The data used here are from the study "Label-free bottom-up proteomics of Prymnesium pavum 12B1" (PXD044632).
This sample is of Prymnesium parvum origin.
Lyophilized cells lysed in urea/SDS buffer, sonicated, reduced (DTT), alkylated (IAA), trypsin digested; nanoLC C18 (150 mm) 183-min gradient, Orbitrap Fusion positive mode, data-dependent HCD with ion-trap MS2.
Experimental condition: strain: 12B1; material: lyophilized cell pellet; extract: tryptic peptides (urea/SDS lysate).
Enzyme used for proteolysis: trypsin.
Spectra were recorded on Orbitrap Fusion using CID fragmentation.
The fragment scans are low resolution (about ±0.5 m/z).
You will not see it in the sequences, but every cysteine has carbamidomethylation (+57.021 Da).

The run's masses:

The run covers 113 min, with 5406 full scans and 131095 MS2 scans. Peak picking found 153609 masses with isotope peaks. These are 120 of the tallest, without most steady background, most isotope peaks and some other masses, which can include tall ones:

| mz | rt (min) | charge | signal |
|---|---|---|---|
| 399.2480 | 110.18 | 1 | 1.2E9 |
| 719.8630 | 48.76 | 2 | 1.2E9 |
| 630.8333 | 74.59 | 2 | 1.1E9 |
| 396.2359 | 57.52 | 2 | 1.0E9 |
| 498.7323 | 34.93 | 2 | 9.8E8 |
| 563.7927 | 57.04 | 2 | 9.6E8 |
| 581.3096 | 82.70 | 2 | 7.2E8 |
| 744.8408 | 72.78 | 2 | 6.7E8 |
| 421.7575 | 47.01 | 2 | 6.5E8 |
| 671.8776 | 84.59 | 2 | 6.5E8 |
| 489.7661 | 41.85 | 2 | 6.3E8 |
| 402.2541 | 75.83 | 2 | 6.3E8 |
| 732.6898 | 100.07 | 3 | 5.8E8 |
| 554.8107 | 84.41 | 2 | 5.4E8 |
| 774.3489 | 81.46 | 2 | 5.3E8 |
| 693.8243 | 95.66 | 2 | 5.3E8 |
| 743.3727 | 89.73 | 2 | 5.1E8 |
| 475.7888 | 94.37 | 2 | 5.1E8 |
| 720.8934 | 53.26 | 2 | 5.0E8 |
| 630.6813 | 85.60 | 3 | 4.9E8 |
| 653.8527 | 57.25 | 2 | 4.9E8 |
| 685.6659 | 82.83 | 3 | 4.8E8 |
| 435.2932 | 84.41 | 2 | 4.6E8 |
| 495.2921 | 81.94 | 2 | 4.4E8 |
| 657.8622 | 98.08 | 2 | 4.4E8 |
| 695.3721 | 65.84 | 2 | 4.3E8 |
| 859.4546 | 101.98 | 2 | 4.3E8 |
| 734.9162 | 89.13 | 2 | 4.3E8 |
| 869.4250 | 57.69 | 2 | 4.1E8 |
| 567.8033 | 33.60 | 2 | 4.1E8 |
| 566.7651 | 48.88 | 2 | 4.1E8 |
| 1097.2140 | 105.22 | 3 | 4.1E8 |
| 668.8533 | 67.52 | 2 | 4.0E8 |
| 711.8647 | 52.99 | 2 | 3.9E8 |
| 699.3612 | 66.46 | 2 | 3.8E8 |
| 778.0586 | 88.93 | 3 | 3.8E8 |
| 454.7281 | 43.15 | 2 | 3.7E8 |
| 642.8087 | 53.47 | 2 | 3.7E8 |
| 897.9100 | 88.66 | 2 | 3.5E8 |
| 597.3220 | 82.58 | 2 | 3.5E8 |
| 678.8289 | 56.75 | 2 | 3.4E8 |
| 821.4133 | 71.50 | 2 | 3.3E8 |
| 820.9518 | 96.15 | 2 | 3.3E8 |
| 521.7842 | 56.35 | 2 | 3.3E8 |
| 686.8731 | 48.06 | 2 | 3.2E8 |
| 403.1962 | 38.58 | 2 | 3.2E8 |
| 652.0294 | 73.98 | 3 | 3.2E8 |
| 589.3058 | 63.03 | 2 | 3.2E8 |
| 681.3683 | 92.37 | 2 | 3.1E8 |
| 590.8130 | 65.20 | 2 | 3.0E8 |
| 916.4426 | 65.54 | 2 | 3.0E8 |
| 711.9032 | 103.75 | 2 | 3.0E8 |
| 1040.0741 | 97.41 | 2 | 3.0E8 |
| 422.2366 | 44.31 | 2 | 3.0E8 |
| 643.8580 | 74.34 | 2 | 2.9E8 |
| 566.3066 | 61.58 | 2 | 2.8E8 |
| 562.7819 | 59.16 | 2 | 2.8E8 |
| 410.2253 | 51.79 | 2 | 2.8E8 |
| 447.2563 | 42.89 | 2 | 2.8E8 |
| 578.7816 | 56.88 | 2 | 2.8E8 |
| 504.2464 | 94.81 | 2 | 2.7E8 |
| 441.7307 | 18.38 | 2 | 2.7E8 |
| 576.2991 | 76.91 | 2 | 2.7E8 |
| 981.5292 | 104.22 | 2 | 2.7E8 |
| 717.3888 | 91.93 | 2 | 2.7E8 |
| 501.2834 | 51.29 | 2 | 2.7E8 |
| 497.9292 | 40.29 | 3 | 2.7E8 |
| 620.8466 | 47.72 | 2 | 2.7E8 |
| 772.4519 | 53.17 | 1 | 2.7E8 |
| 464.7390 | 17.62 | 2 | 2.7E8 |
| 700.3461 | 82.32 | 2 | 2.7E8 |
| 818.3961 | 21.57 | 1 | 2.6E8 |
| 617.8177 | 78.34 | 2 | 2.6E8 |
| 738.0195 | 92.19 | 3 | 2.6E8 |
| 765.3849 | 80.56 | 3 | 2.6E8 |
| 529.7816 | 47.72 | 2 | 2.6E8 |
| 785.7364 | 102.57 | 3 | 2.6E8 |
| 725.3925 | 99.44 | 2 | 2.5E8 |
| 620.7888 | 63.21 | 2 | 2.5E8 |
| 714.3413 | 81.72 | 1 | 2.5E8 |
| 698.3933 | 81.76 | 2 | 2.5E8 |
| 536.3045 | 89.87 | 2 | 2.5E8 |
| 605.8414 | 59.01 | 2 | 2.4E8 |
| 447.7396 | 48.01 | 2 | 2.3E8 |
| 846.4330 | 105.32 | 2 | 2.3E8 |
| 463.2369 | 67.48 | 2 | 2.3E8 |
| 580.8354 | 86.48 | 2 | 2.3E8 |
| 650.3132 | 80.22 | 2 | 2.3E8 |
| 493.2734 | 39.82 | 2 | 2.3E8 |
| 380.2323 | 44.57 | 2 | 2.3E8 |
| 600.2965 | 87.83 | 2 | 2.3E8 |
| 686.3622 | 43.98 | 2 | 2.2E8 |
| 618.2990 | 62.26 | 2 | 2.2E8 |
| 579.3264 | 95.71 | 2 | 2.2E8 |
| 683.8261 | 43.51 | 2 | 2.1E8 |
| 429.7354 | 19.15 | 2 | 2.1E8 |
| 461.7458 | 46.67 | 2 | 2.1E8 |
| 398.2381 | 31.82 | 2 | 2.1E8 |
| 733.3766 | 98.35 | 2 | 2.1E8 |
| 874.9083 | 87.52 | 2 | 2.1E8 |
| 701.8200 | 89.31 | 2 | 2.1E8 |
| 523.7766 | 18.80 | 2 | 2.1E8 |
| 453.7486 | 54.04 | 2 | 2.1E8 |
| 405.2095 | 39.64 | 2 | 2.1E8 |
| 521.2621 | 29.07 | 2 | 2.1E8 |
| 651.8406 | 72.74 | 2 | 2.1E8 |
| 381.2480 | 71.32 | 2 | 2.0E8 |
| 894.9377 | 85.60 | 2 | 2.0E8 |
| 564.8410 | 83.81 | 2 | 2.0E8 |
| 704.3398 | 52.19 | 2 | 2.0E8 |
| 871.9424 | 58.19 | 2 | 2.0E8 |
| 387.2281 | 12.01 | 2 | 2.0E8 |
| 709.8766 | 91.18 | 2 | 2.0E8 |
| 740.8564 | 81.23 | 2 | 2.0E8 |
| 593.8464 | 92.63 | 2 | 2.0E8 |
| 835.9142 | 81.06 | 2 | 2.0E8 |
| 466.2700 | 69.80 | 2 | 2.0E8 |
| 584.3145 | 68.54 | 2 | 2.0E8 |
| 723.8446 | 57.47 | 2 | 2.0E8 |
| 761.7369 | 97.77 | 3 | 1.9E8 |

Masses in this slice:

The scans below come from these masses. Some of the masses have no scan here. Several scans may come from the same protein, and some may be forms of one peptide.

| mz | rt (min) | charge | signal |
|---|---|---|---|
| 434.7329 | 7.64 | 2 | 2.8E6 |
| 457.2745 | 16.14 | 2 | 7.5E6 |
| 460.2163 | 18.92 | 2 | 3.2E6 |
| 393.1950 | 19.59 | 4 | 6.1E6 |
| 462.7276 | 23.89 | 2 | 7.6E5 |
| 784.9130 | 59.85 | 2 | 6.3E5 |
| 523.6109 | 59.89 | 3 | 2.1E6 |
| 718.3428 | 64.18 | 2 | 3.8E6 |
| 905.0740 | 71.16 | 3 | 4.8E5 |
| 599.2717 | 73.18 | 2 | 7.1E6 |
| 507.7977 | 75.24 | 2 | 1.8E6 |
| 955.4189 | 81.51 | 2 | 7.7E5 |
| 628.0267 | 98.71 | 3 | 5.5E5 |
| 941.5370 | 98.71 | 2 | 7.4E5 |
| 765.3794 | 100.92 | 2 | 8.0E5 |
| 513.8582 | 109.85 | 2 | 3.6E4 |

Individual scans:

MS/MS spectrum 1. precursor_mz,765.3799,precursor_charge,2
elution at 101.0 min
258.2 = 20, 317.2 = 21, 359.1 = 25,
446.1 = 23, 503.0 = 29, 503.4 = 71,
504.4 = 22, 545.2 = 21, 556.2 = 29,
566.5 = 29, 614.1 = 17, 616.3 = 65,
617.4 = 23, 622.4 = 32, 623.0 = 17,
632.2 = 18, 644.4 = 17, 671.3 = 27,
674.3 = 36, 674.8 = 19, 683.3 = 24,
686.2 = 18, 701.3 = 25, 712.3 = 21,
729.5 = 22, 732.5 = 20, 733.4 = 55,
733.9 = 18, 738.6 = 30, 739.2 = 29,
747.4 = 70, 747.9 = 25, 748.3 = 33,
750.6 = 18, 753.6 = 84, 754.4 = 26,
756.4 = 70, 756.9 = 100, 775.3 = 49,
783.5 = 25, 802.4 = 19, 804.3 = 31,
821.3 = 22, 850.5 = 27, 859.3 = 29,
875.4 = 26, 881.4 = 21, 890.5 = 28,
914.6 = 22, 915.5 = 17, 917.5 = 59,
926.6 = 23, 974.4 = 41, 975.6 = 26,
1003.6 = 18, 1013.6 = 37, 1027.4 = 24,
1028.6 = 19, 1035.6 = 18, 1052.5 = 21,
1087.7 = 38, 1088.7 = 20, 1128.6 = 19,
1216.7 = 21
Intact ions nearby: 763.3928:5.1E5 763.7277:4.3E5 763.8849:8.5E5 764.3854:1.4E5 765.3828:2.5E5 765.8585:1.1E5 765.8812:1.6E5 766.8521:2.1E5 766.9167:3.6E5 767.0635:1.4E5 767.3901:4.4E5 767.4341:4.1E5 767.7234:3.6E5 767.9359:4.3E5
Peptide: LAEELDGWLGEAAR [confident, 99%]
Protein: Protein MEMO1 (AB1Y20_009589, A0AB34K1X0)
Marked peaks: 317.2 is y3+; 446.1 is y4+; 503.4 is y5+; 616.3 is y6+; 802.4 is y7+; 859.3 is y8+; 974.4 is y9+; 1087.7 is y10+; 1216.7 is y11+; 556.2 is b5+; 671.3 is b6+; 914.6 is b8+; 1027.4 is b9+; 756.4 is p-H2O++; 504.4 is y5+ 13C; 617.4 is y6+ 13C; 975.6 is y9+ 13C; 1088.7 is y10+ 13C

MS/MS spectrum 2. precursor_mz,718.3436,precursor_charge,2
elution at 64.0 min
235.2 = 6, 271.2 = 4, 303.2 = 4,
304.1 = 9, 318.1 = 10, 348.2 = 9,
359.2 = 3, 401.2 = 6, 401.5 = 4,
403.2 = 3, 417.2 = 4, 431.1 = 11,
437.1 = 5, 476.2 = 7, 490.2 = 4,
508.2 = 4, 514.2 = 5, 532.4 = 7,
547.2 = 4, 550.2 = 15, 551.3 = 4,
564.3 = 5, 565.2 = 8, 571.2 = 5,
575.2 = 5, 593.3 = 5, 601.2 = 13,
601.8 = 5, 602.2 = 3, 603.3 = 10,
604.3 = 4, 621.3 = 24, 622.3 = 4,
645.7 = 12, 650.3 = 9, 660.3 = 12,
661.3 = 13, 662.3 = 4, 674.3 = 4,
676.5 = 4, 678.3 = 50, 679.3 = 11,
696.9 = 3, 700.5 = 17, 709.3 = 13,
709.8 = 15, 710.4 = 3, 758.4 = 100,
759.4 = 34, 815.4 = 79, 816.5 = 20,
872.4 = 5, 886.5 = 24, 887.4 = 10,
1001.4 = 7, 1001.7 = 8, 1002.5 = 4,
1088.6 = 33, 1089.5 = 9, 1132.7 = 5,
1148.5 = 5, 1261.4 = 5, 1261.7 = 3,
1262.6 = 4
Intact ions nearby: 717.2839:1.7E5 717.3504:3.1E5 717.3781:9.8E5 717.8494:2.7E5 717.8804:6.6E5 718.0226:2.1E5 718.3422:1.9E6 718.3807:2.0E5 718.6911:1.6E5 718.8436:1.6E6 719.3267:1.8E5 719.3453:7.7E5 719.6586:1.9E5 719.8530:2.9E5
Peptide: YAISDAGPPPYER [confident, 99%]
Protein: EF-hand domain-containing protein (AB1Y20_008507, A0AB34ITA6)
Marked peaks: 304.1 is y2+; 564.3 is y4+; 661.3 is y5+; 758.4 is y6+; 815.4 is y7+; 886.5 is y8+; 1001.4 is y9+; 1088.6 is y10+; 601.2 is y11++; 235.2 is b2+; 348.2 is b3+; 550.2 is b5+; 621.3 is b6+; 678.3 is b7+; 872.4 is b9+; 1132.7 is b11+; 547.2 is y4-NH3+; 417.2 is b4-H2O+; 532.4 is b5-H2O+; 603.3 is b6-H2O+; 660.3 is b7-H2O+; 593.3 is a6+; 650.3 is a7+; 709.3 is p-H2O++; 551.3 is b5+ 13C; 604.3 is b6-H2O+ 13C; 622.3 is b6+ 13C; 662.3 is y5+ 13C; 679.3 is b7+ 13C; 759.4 is y6+ 13C; 816.5 is y7+ 13C; 887.4 is y8+ 13C; 1089.5 is y10+ 13C

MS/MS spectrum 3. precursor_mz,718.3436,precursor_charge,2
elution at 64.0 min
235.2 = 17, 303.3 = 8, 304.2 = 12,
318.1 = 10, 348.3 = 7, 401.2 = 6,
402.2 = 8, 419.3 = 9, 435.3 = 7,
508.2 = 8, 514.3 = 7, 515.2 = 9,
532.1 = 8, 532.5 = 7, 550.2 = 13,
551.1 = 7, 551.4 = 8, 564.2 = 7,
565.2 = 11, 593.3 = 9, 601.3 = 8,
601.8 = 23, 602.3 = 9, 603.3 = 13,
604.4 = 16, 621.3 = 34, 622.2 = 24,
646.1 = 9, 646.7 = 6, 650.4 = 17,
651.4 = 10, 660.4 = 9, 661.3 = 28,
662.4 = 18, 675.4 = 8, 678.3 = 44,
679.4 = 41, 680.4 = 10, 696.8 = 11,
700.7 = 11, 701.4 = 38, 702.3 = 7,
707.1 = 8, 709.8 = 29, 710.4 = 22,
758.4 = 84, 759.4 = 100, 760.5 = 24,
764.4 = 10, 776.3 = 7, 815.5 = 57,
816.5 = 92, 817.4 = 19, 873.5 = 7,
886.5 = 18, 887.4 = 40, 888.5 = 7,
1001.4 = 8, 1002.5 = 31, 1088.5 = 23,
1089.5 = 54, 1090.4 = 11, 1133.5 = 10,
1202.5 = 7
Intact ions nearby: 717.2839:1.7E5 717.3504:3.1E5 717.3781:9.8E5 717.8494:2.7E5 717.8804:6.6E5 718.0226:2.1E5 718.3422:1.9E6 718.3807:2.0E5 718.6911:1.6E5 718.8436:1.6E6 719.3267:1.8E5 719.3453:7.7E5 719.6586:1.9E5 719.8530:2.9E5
Same precursor as scan 2 and at about the same time. The peaks in common include scan 2's y4+, y5+, y6+, y7+, y8+, y9+, y10+ and y11++.
Peptide: YAISDAGPPPYER [confident, 99%]
Protein: EF-hand domain-containing protein (AB1Y20_008507, A0AB34ITA6)
Marked peaks: 304.2 is y2+; 564.2 is y4+; 661.3 is y5+; 758.4 is y6+; 815.5 is y7+; 886.5 is y8+; 1001.4 is y9+; 1088.5 is y10+; 601.3 is y11++; 235.2 is b2+; 348.3 is b3+; 435.3 is b4+; 550.2 is b5+; 621.3 is b6+; 678.3 is b7+; 603.3 is b6-H2O+; 660.4 is b7-H2O+; 650.4 is a7+

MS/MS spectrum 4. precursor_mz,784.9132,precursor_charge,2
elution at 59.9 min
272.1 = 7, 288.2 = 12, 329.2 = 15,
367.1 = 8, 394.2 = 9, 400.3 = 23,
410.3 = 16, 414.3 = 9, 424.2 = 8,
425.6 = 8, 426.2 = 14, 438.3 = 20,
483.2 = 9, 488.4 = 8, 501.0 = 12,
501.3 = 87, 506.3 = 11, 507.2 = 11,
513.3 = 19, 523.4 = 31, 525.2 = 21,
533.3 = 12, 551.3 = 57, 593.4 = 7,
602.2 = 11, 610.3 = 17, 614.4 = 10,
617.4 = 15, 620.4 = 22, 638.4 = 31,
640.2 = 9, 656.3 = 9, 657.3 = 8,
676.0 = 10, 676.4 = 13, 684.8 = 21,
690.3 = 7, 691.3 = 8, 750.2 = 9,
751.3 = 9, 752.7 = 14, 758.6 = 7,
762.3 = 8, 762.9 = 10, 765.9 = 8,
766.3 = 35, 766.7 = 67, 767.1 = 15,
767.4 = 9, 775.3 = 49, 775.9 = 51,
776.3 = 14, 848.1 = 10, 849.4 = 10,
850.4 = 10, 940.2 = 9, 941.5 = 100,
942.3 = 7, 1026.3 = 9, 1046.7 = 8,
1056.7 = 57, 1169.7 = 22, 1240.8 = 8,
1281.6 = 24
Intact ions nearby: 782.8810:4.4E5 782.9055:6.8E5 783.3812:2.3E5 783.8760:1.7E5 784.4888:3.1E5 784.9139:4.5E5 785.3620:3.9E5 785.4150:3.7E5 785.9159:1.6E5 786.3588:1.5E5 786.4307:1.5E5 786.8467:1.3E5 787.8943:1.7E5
Peptide: AEQAIDPVKEAELR [confident, 99%]
Protein: EF-hand domain-containing protein (AB1Y20_008507, A0AB34ITA6)
Marked peaks: 288.2 is y2+; 488.4 is y4+; 617.4 is y5+; 941.5 is y8+; 1056.7 is y9+; 1169.7 is y10+; 1240.8 is y11+; 329.2 is b3+; 400.3 is b4+; 513.3 is b5+; 1281.6 is b12+; 610.3 is b6-H2O+; 775.9 is p-H2O++

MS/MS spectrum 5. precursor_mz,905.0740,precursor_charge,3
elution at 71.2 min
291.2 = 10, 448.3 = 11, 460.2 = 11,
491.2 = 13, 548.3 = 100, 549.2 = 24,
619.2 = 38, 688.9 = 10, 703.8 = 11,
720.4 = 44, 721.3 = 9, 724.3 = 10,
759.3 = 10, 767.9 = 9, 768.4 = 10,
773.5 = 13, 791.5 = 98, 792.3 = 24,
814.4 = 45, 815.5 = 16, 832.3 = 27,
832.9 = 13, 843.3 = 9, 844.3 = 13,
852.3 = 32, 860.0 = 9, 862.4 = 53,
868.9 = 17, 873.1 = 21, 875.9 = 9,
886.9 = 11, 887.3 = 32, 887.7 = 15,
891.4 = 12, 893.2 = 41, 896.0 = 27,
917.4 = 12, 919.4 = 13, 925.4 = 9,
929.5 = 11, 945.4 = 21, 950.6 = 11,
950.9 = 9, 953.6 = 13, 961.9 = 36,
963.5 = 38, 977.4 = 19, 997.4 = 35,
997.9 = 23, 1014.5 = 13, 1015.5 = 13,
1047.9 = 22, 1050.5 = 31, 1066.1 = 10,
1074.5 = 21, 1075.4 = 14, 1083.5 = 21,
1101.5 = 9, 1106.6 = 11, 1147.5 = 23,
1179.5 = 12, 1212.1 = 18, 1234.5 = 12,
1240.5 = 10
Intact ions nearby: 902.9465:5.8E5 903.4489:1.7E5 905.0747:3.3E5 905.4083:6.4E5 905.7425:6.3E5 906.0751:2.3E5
Peptide: KEDSPAWYQETAQESTAATAGAEGSK [confident, 99%]
Protein: Uncharacterized protein (AB1Y20_017590, A0AB34JPG0)
Marked peaks: 291.2 is y3+; 491.2 is y5+; 548.3 is y6+; 619.2 is y7+; 720.4 is y8+; 791.5 is y9+; 862.4 is y10+; 963.5 is y11+; 1050.5 is y12+; 1179.5 is y13+; 868.9 is y18++; 950.6 is y19++; 460.2 is b4+; 814.4 is b7+; 977.4 is b8+; 1234.5 is b10+; 703.8 is b12++; 767.9 is b13++; 832.3 is b14++; 875.9 is b15++; 961.9 is b17++; 997.4 is b18++; 1047.9 is b19++; 1083.5 is b20++; 1147.5 is b22++; 1212.1 is b23++; 1240.5 is b24++; 917.4 is b16-H2O++; 1074.5 is b20-H2O++; 549.2 is y6+ 13C; 721.3 is y8+ 13C; 792.3 is y9+ 13C; 815.5 is b7+ 13C

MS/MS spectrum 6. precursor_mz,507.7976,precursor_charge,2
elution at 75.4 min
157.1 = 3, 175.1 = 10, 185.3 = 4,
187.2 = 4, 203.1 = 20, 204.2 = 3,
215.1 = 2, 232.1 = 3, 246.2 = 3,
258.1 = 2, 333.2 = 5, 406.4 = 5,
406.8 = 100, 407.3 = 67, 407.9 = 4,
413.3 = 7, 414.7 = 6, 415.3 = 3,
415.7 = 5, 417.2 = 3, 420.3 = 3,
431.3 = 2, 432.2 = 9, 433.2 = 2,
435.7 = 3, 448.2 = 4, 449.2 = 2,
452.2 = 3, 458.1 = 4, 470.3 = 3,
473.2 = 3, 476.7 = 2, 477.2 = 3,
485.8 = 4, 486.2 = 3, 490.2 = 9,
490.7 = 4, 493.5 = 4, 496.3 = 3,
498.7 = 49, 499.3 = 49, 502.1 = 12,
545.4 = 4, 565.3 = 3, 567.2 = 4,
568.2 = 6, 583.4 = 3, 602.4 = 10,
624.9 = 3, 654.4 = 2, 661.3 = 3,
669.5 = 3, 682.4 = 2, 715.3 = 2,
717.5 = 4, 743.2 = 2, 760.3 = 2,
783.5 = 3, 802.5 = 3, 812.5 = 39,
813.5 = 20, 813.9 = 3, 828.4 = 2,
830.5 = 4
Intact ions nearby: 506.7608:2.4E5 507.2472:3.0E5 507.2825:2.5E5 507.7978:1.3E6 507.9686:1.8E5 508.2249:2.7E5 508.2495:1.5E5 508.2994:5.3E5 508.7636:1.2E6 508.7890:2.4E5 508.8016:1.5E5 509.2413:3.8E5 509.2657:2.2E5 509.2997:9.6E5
Peptide: TTPLGLVTGR [confident, 99%]
Protein: Uncharacterized protein (AB1Y20_017590, A0AB34JPG0)
Marked peaks: 232.1 is y2+; 333.2 is y3+; 432.2 is y4+; 545.4 is y5+; 602.4 is y6+; 812.5 is y8+; 406.8 is y8++; 203.1 is b2+; 413.3 is b4+; 470.3 is b5+; 583.4 is b6+; 682.4 is b7+; 783.5 is b8+; 157.1 is y1-H2O+; 215.1 is y2-NH3+; 415.3 is y4-NH3+; 452.2 is b5-H2O+; 565.3 is b6-H2O+; 175.1 is y1+ or a2+; 498.7 is p-H2O++; 433.2 is y4+ 13C; 813.5 is y8+ 13C

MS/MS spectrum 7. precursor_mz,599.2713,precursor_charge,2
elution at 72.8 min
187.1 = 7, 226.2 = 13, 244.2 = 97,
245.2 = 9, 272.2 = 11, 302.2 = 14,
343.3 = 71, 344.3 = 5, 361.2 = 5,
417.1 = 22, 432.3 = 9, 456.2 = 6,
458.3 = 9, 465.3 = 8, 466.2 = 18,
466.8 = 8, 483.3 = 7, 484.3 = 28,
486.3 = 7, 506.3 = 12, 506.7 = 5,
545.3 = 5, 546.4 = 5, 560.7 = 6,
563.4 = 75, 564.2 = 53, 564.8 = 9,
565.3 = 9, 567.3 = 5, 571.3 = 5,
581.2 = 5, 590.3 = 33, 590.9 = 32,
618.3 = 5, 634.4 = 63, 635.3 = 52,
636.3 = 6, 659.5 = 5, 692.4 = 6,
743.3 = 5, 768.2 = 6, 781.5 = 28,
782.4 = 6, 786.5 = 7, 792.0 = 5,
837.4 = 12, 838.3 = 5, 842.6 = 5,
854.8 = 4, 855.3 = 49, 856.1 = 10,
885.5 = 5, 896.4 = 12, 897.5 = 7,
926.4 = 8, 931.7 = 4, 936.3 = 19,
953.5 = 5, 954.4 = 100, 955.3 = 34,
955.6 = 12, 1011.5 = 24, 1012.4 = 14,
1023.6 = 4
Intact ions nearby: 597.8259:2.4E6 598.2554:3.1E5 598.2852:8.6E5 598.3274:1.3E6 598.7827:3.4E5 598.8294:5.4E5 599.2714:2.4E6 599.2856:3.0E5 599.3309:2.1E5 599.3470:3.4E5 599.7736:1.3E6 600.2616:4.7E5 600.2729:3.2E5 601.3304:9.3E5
Peptide: ADDDFAGYVPK [confident, 99%]
Protein: Malonyl-CoA:ACP transacylase (MAT) domain-containing protein (AB1Y20_002656, A0AB34J9N8)
Marked peaks: 244.2 is y2+; 343.3 is y3+; 506.3 is y4+; 563.4 is y5+; 634.4 is y6+; 781.5 is y7+; 896.4 is y8+; 1011.5 is y9+; 187.1 is b2+; 302.2 is b3+; 417.1 is b4+; 692.4 is b7+; 855.3 is b8+; 954.4 is b9+; 226.2 is y2-H2O+; 545.3 is y5-H2O+; 837.4 is b8-H2O+; 936.3 is b9-H2O+; 926.4 is a9+; 590.3 is p-H2O++; 782.4 is y7+ 13C; 838.3 is b8-H2O+ 13C; 897.5 is y8+ 13C; 955.3 is b9+ 13C; 1012.4 is y9+ 13C

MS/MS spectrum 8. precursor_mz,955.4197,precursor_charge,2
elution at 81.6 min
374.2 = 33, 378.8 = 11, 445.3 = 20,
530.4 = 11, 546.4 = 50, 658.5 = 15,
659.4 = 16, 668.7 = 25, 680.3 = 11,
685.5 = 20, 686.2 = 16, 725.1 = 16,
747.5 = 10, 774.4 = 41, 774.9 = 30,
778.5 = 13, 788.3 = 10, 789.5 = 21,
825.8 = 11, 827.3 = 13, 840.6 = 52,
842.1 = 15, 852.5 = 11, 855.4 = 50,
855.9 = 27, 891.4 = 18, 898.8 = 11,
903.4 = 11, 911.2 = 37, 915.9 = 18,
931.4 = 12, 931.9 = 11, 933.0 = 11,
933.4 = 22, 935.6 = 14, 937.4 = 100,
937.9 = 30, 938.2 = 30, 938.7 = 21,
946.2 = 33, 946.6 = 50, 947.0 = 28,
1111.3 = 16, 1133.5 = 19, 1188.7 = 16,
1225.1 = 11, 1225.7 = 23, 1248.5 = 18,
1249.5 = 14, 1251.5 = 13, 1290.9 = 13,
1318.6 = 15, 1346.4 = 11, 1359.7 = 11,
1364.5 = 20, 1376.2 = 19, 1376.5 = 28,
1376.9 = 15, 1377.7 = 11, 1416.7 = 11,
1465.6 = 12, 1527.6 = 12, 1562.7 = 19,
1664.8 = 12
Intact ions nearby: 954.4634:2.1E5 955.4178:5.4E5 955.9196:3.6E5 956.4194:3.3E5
Peptide: SIFGEQDDDDELTAGAAR [confident, 99%]
Protein: SP-RING-type domain-containing protein (AB1Y20_004453, A0AB34IZ64)
Marked peaks: 374.2 is y4+; 445.3 is y5+; 546.4 is y6+; 659.4 is y7+; 788.3 is y8+; 903.4 is y9+; 1133.5 is y11+; 1248.5 is y12+; 1376.5 is y13+; 1562.7 is y15+; 855.4 is y16++; 1251.5 is b11+; 1364.5 is b12+; 1465.6 is b13+; 1664.8 is b16+; 946.6 is p-H2O++; 1249.5 is y12+ 13C

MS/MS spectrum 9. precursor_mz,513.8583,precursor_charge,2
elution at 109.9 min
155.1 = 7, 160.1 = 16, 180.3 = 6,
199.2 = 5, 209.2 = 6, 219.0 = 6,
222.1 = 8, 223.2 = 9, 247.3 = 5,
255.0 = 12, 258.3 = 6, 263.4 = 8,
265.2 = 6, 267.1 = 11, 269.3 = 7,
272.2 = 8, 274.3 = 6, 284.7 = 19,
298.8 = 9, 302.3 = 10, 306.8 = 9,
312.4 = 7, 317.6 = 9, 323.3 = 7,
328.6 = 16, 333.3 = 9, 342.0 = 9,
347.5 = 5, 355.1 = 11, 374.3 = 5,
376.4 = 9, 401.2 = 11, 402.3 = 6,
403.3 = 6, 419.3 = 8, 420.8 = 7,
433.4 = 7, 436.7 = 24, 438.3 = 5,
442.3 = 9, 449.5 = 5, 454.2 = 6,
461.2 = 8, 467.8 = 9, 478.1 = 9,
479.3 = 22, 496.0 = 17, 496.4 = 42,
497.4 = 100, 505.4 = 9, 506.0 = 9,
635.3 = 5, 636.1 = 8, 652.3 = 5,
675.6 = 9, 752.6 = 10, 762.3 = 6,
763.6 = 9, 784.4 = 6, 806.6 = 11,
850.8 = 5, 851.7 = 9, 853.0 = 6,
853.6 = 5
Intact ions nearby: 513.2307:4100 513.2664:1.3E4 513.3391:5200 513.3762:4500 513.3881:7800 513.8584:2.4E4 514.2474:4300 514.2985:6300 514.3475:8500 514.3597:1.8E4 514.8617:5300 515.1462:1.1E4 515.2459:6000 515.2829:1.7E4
Peptide: no peptide assigned

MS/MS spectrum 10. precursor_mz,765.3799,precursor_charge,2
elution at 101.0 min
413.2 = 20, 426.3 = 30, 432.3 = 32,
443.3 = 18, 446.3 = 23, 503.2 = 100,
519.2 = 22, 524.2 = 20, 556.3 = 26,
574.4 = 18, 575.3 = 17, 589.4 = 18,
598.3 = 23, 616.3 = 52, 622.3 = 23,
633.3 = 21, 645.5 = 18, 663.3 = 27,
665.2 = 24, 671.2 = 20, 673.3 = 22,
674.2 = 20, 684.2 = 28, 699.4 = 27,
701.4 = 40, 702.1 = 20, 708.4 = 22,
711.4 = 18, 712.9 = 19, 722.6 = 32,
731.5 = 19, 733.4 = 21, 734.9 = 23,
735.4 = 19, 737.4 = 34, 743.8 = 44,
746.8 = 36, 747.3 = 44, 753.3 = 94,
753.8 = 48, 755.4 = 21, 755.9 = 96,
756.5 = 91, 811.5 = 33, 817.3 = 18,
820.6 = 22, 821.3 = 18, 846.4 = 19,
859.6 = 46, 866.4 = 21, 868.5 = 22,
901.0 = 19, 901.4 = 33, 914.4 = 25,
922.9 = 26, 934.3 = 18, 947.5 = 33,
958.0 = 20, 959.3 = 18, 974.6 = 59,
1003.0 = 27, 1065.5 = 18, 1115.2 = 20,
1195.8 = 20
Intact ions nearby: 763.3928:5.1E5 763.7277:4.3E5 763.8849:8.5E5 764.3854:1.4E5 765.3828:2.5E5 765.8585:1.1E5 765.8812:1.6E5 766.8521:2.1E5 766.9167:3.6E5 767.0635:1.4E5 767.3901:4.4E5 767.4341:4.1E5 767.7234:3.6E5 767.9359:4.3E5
Same precursor as scan 1 and at about the same time. The peaks in common include that scan's b5+, b6+, b8+, y4+, y5+, y6+, y8+ and y9+.
Peptide: LAEELDGWLGEAAR [confident, 99%]
Protein: Protein MEMO1 (AB1Y20_009589, A0AB34K1X0)
Marked peaks: 446.3 is y4+; 503.2 is y5+; 616.3 is y6+; 859.6 is y8+; 974.6 is y9+; 673.3 is y12++; 443.3 is b4+; 556.3 is b5+; 671.2 is b6+; 914.4 is b8+; 598.3 is y6-H2O+; 756.5 is p-H2O++

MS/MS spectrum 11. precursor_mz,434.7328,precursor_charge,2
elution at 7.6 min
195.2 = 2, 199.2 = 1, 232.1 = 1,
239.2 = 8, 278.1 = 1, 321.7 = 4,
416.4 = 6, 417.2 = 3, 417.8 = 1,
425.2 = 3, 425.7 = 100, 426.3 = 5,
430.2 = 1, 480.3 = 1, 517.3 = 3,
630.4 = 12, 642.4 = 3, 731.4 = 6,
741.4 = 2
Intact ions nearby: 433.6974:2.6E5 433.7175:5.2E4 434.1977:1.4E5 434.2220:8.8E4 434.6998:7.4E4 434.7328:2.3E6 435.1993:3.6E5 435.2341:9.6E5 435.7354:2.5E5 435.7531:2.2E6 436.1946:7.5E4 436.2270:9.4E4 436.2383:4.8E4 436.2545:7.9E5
Peptide: HTLSPASR [confident, 99%]
Protein: Uncharacterized protein (AB1Y20_020721, A0AB34JY77)
Marked peaks: 517.3 is y5+; 630.4 is y6+; 731.4 is y7+; 239.2 is b2+; 425.7 is p-H2O++

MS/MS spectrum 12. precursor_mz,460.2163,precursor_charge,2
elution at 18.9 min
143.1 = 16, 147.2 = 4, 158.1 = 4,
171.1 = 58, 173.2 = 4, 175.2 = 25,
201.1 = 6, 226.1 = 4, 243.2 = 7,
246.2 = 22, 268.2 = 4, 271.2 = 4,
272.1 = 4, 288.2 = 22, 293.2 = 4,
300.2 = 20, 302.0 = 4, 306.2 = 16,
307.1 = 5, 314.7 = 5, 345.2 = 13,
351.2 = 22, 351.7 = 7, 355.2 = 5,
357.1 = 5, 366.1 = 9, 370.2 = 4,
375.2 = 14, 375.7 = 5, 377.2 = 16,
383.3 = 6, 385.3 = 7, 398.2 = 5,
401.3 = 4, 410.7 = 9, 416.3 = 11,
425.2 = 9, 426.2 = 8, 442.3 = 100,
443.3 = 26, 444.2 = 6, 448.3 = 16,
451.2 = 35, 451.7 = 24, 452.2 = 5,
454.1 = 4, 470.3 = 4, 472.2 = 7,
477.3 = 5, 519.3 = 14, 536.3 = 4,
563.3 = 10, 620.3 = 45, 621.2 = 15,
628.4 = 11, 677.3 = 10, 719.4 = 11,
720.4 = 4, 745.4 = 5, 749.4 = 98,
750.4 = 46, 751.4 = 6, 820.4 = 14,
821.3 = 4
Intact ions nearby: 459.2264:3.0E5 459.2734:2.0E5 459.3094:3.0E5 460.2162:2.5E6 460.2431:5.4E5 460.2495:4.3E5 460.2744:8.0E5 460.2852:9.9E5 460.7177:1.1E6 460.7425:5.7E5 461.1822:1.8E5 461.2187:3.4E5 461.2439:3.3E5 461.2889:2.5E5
Peptide: VAEGDAAMR [confident, 99%]
Protein: Uncharacterized protein (AB1Y20_009249, A0AB34K3U3)
Marked peaks: 175.2 is y1+; 306.2 is y2+; 377.2 is y3+; 448.3 is y4+; 563.3 is y5+; 620.3 is y6+; 749.4 is y7+; 375.2 is y7++; 820.4 is y8+; 410.7 is y8++; 171.1 is b2+; 300.2 is b3+; 357.1 is b4+; 472.2 is b5+; 745.4 is b8+; 158.1 is y1-NH3+; 288.2 is y2-H2O+; 143.1 is a2+; 272.1 is a3+; 451.2 is p-H2O++; 621.2 is y6+ 13C; 750.4 is y7+ 13C; 821.3 is y8+ 13C

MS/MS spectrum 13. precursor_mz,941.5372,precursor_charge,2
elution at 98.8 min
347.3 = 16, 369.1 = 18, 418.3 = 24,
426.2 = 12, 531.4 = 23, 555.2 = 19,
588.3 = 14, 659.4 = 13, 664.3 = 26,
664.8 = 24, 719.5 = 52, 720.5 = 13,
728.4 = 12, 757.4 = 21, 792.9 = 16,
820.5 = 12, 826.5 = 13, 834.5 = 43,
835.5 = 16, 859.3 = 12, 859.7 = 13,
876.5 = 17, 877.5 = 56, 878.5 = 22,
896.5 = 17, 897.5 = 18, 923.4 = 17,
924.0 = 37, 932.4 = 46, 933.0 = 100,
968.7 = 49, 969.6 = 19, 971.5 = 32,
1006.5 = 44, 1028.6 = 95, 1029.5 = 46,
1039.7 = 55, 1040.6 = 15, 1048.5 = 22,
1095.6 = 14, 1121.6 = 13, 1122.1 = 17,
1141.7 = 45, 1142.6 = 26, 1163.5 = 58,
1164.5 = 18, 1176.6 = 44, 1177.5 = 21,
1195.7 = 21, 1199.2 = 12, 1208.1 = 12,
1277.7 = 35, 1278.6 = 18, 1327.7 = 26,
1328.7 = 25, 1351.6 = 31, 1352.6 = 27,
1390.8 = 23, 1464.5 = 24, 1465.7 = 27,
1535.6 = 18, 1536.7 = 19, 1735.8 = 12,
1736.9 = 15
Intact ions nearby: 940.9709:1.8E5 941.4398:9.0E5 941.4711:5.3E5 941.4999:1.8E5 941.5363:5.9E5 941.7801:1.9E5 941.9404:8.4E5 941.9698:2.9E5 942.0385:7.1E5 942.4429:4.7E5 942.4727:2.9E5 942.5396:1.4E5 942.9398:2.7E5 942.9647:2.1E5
Peptide: TLTVGNTGVAPLVATAGALR [probable, 90%]
Protein: Uncharacterized protein (AB1Y20_020721, A0AB34JY77)
Marked peaks: 588.3 is y6+; 659.4 is y7+; 968.7 is y10+; 1039.7 is y11+; 1195.7 is y13+; 834.5 is y18++; 826.5 is b9-NH3+; 896.5 is b10-H2O+; 897.5 is b10-NH3+; 1277.7 is b14-NH3+; 933.0 is p-H2O++; 969.6 is y10+ 13C; 1040.6 is y11+ 13C; 1278.6 is b14-NH3+ 13C

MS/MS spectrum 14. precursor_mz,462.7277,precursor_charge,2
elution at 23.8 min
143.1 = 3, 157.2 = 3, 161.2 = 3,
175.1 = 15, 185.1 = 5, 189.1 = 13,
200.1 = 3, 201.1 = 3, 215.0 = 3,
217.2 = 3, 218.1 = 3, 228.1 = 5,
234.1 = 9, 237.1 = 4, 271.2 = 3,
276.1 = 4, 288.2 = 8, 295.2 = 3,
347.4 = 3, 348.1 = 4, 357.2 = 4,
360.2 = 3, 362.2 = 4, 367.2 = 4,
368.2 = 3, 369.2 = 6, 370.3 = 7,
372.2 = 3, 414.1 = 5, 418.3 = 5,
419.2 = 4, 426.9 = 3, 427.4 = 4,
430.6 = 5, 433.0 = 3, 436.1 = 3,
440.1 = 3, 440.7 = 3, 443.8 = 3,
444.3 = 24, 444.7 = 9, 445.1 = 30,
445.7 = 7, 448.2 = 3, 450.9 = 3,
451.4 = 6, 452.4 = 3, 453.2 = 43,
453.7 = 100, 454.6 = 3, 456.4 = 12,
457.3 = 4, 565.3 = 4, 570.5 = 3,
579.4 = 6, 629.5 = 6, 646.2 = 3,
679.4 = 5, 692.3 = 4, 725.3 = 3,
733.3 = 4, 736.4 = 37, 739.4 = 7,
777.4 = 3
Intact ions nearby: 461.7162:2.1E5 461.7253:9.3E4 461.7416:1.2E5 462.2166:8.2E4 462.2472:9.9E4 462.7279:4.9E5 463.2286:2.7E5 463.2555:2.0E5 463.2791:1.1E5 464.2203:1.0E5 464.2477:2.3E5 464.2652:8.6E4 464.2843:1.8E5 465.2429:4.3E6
Peptide: STGNNYLR [confident, 99%]
Protein: Charged multivesicular body protein 1a (AB1Y20_003228, A0AB34JCF0)
Marked peaks: 175.1 is y1+; 288.2 is y2+; 451.4 is y3+; 565.3 is y4+; 679.4 is y5+; 736.4 is y6+; 189.1 is b2+; 360.2 is b4+; 157.2 is y1-H2O+; 271.2 is y2-NH3+; 228.1 is b3-H2O+; 733.3 is b7-NH3+; 161.2 is a2+; 218.1 is a3+; 453.7 is p-H2O++

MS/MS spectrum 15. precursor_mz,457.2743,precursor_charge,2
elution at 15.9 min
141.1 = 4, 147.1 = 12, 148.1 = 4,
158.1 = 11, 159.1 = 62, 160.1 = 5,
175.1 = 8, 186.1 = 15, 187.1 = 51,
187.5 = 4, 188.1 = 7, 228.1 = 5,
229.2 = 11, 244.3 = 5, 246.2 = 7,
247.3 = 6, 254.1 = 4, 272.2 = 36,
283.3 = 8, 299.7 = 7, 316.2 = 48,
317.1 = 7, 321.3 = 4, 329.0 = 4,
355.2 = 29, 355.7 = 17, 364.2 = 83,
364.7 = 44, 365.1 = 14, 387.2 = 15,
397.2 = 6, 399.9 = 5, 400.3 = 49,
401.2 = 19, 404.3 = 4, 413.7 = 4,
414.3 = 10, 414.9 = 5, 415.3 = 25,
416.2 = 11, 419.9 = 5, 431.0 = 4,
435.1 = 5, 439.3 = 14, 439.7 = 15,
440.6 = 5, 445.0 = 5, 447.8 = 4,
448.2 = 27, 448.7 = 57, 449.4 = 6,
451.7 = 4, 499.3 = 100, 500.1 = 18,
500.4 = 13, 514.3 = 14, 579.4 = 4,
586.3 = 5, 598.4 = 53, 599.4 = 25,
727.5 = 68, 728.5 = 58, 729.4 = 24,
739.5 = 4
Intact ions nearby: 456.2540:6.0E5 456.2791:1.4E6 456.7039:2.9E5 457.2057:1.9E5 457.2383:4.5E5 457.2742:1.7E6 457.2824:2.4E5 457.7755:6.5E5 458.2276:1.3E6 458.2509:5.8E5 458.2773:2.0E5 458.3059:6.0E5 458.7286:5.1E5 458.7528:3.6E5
Peptide: SVEVVKPR [confident, 99%]
Protein: Malonyl-CoA:ACP transacylase (MAT) domain-containing protein (AB1Y20_002656, A0AB34J9N8)
Marked peaks: 175.1 is y1+; 272.2 is y2+; 400.3 is y3+; 499.3 is y4+; 598.4 is y5+; 299.7 is y5++; 727.5 is y6+; 364.2 is y6++; 187.1 is b2+; 316.2 is b3+; 415.3 is b4+; 514.3 is b5+; 739.5 is b7+; 158.1 is y1-NH3+; 254.1 is y2-H2O+; 397.2 is b4-H2O+; 159.1 is a2+; 387.2 is a4+; 448.2 is p-H2O++; 401.2 is y3+ 13C; 599.4 is y5+ 13C

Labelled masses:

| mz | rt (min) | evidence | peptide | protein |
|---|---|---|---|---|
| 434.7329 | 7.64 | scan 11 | HTLSPASR | Uncharacterized protein (A0AB34JY77) |
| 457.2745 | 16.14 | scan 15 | SVEVVKPR | Malonyl-CoA:ACP transacylase (MAT) domain-containing protein (A0AB34J9N8) |
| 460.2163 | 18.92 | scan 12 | VAEGDAAMR | Uncharacterized protein (A0AB34K3U3) |
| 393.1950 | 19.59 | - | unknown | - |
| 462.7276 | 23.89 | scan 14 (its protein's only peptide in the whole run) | STGNNYLR | Charged multivesicular body protein 1a (A0AB34JCF0) (rests on one peptide) |
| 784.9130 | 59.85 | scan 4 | AEQAIDPVKEAELR | EF-hand domain-containing protein (A0AB34ITA6) |
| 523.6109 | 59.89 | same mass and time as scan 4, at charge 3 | AEQAIDPVKEAELR | EF-hand domain-containing protein (A0AB34ITA6) |
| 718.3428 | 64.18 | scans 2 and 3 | YAISDAGPPPYER | EF-hand domain-containing protein (A0AB34ITA6) |
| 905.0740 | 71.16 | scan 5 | KEDSPAWYQETAQESTAATAGAEGSK | Uncharacterized protein (A0AB34JPG0) |
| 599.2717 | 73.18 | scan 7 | ADDDFAGYVPK | Malonyl-CoA:ACP transacylase (MAT) domain-containing protein (A0AB34J9N8) |
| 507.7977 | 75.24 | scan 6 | TTPLGLVTGR | Uncharacterized protein (A0AB34JPG0) |
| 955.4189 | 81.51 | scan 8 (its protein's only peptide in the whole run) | SIFGEQDDDDELTAGAAR | SP-RING-type domain-containing protein (A0AB34IZ64) (rests on one peptide) |
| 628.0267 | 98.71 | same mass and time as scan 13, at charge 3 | TLTVGNTGVAPLVATAGALR | Uncharacterized protein (A0AB34JY77) |
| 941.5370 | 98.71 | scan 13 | TLTVGNTGVAPLVATAGALR | Uncharacterized protein (A0AB34JY77) |
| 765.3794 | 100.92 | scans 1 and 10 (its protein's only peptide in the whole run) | LAEELDGWLGEAAR | Protein MEMO1 (A0AB34K1X0) (rests on one peptide) |
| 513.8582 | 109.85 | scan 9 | unknown | - |

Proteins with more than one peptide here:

- Scans 2, 3 and 4: 2 peptides of EF-hand domain-containing protein (AB1Y20_008507, A0AB34ITA6). These scans cover residues 399-411 and 550-563 of its 704 residues.
- Scans 5 and 6: 2 peptides of Uncharacterized protein (AB1Y20_017590, A0AB34JPG0). These scans cover residues 107-132 and 214-223 of its 281 residues.
- Scans 7 and 15: 2 peptides of Malonyl-CoA:ACP transacylase (MAT) domain-containing protein (AB1Y20_002656, A0AB34J9N8). These scans cover residues 37-47 and 270-277 of its 351 residues.
- Scans 11 and 13: 2 peptides of Uncharacterized protein (AB1Y20_020721, A0AB34JY77). These scans cover residues 38-57 and 196-203 of its 207 residues.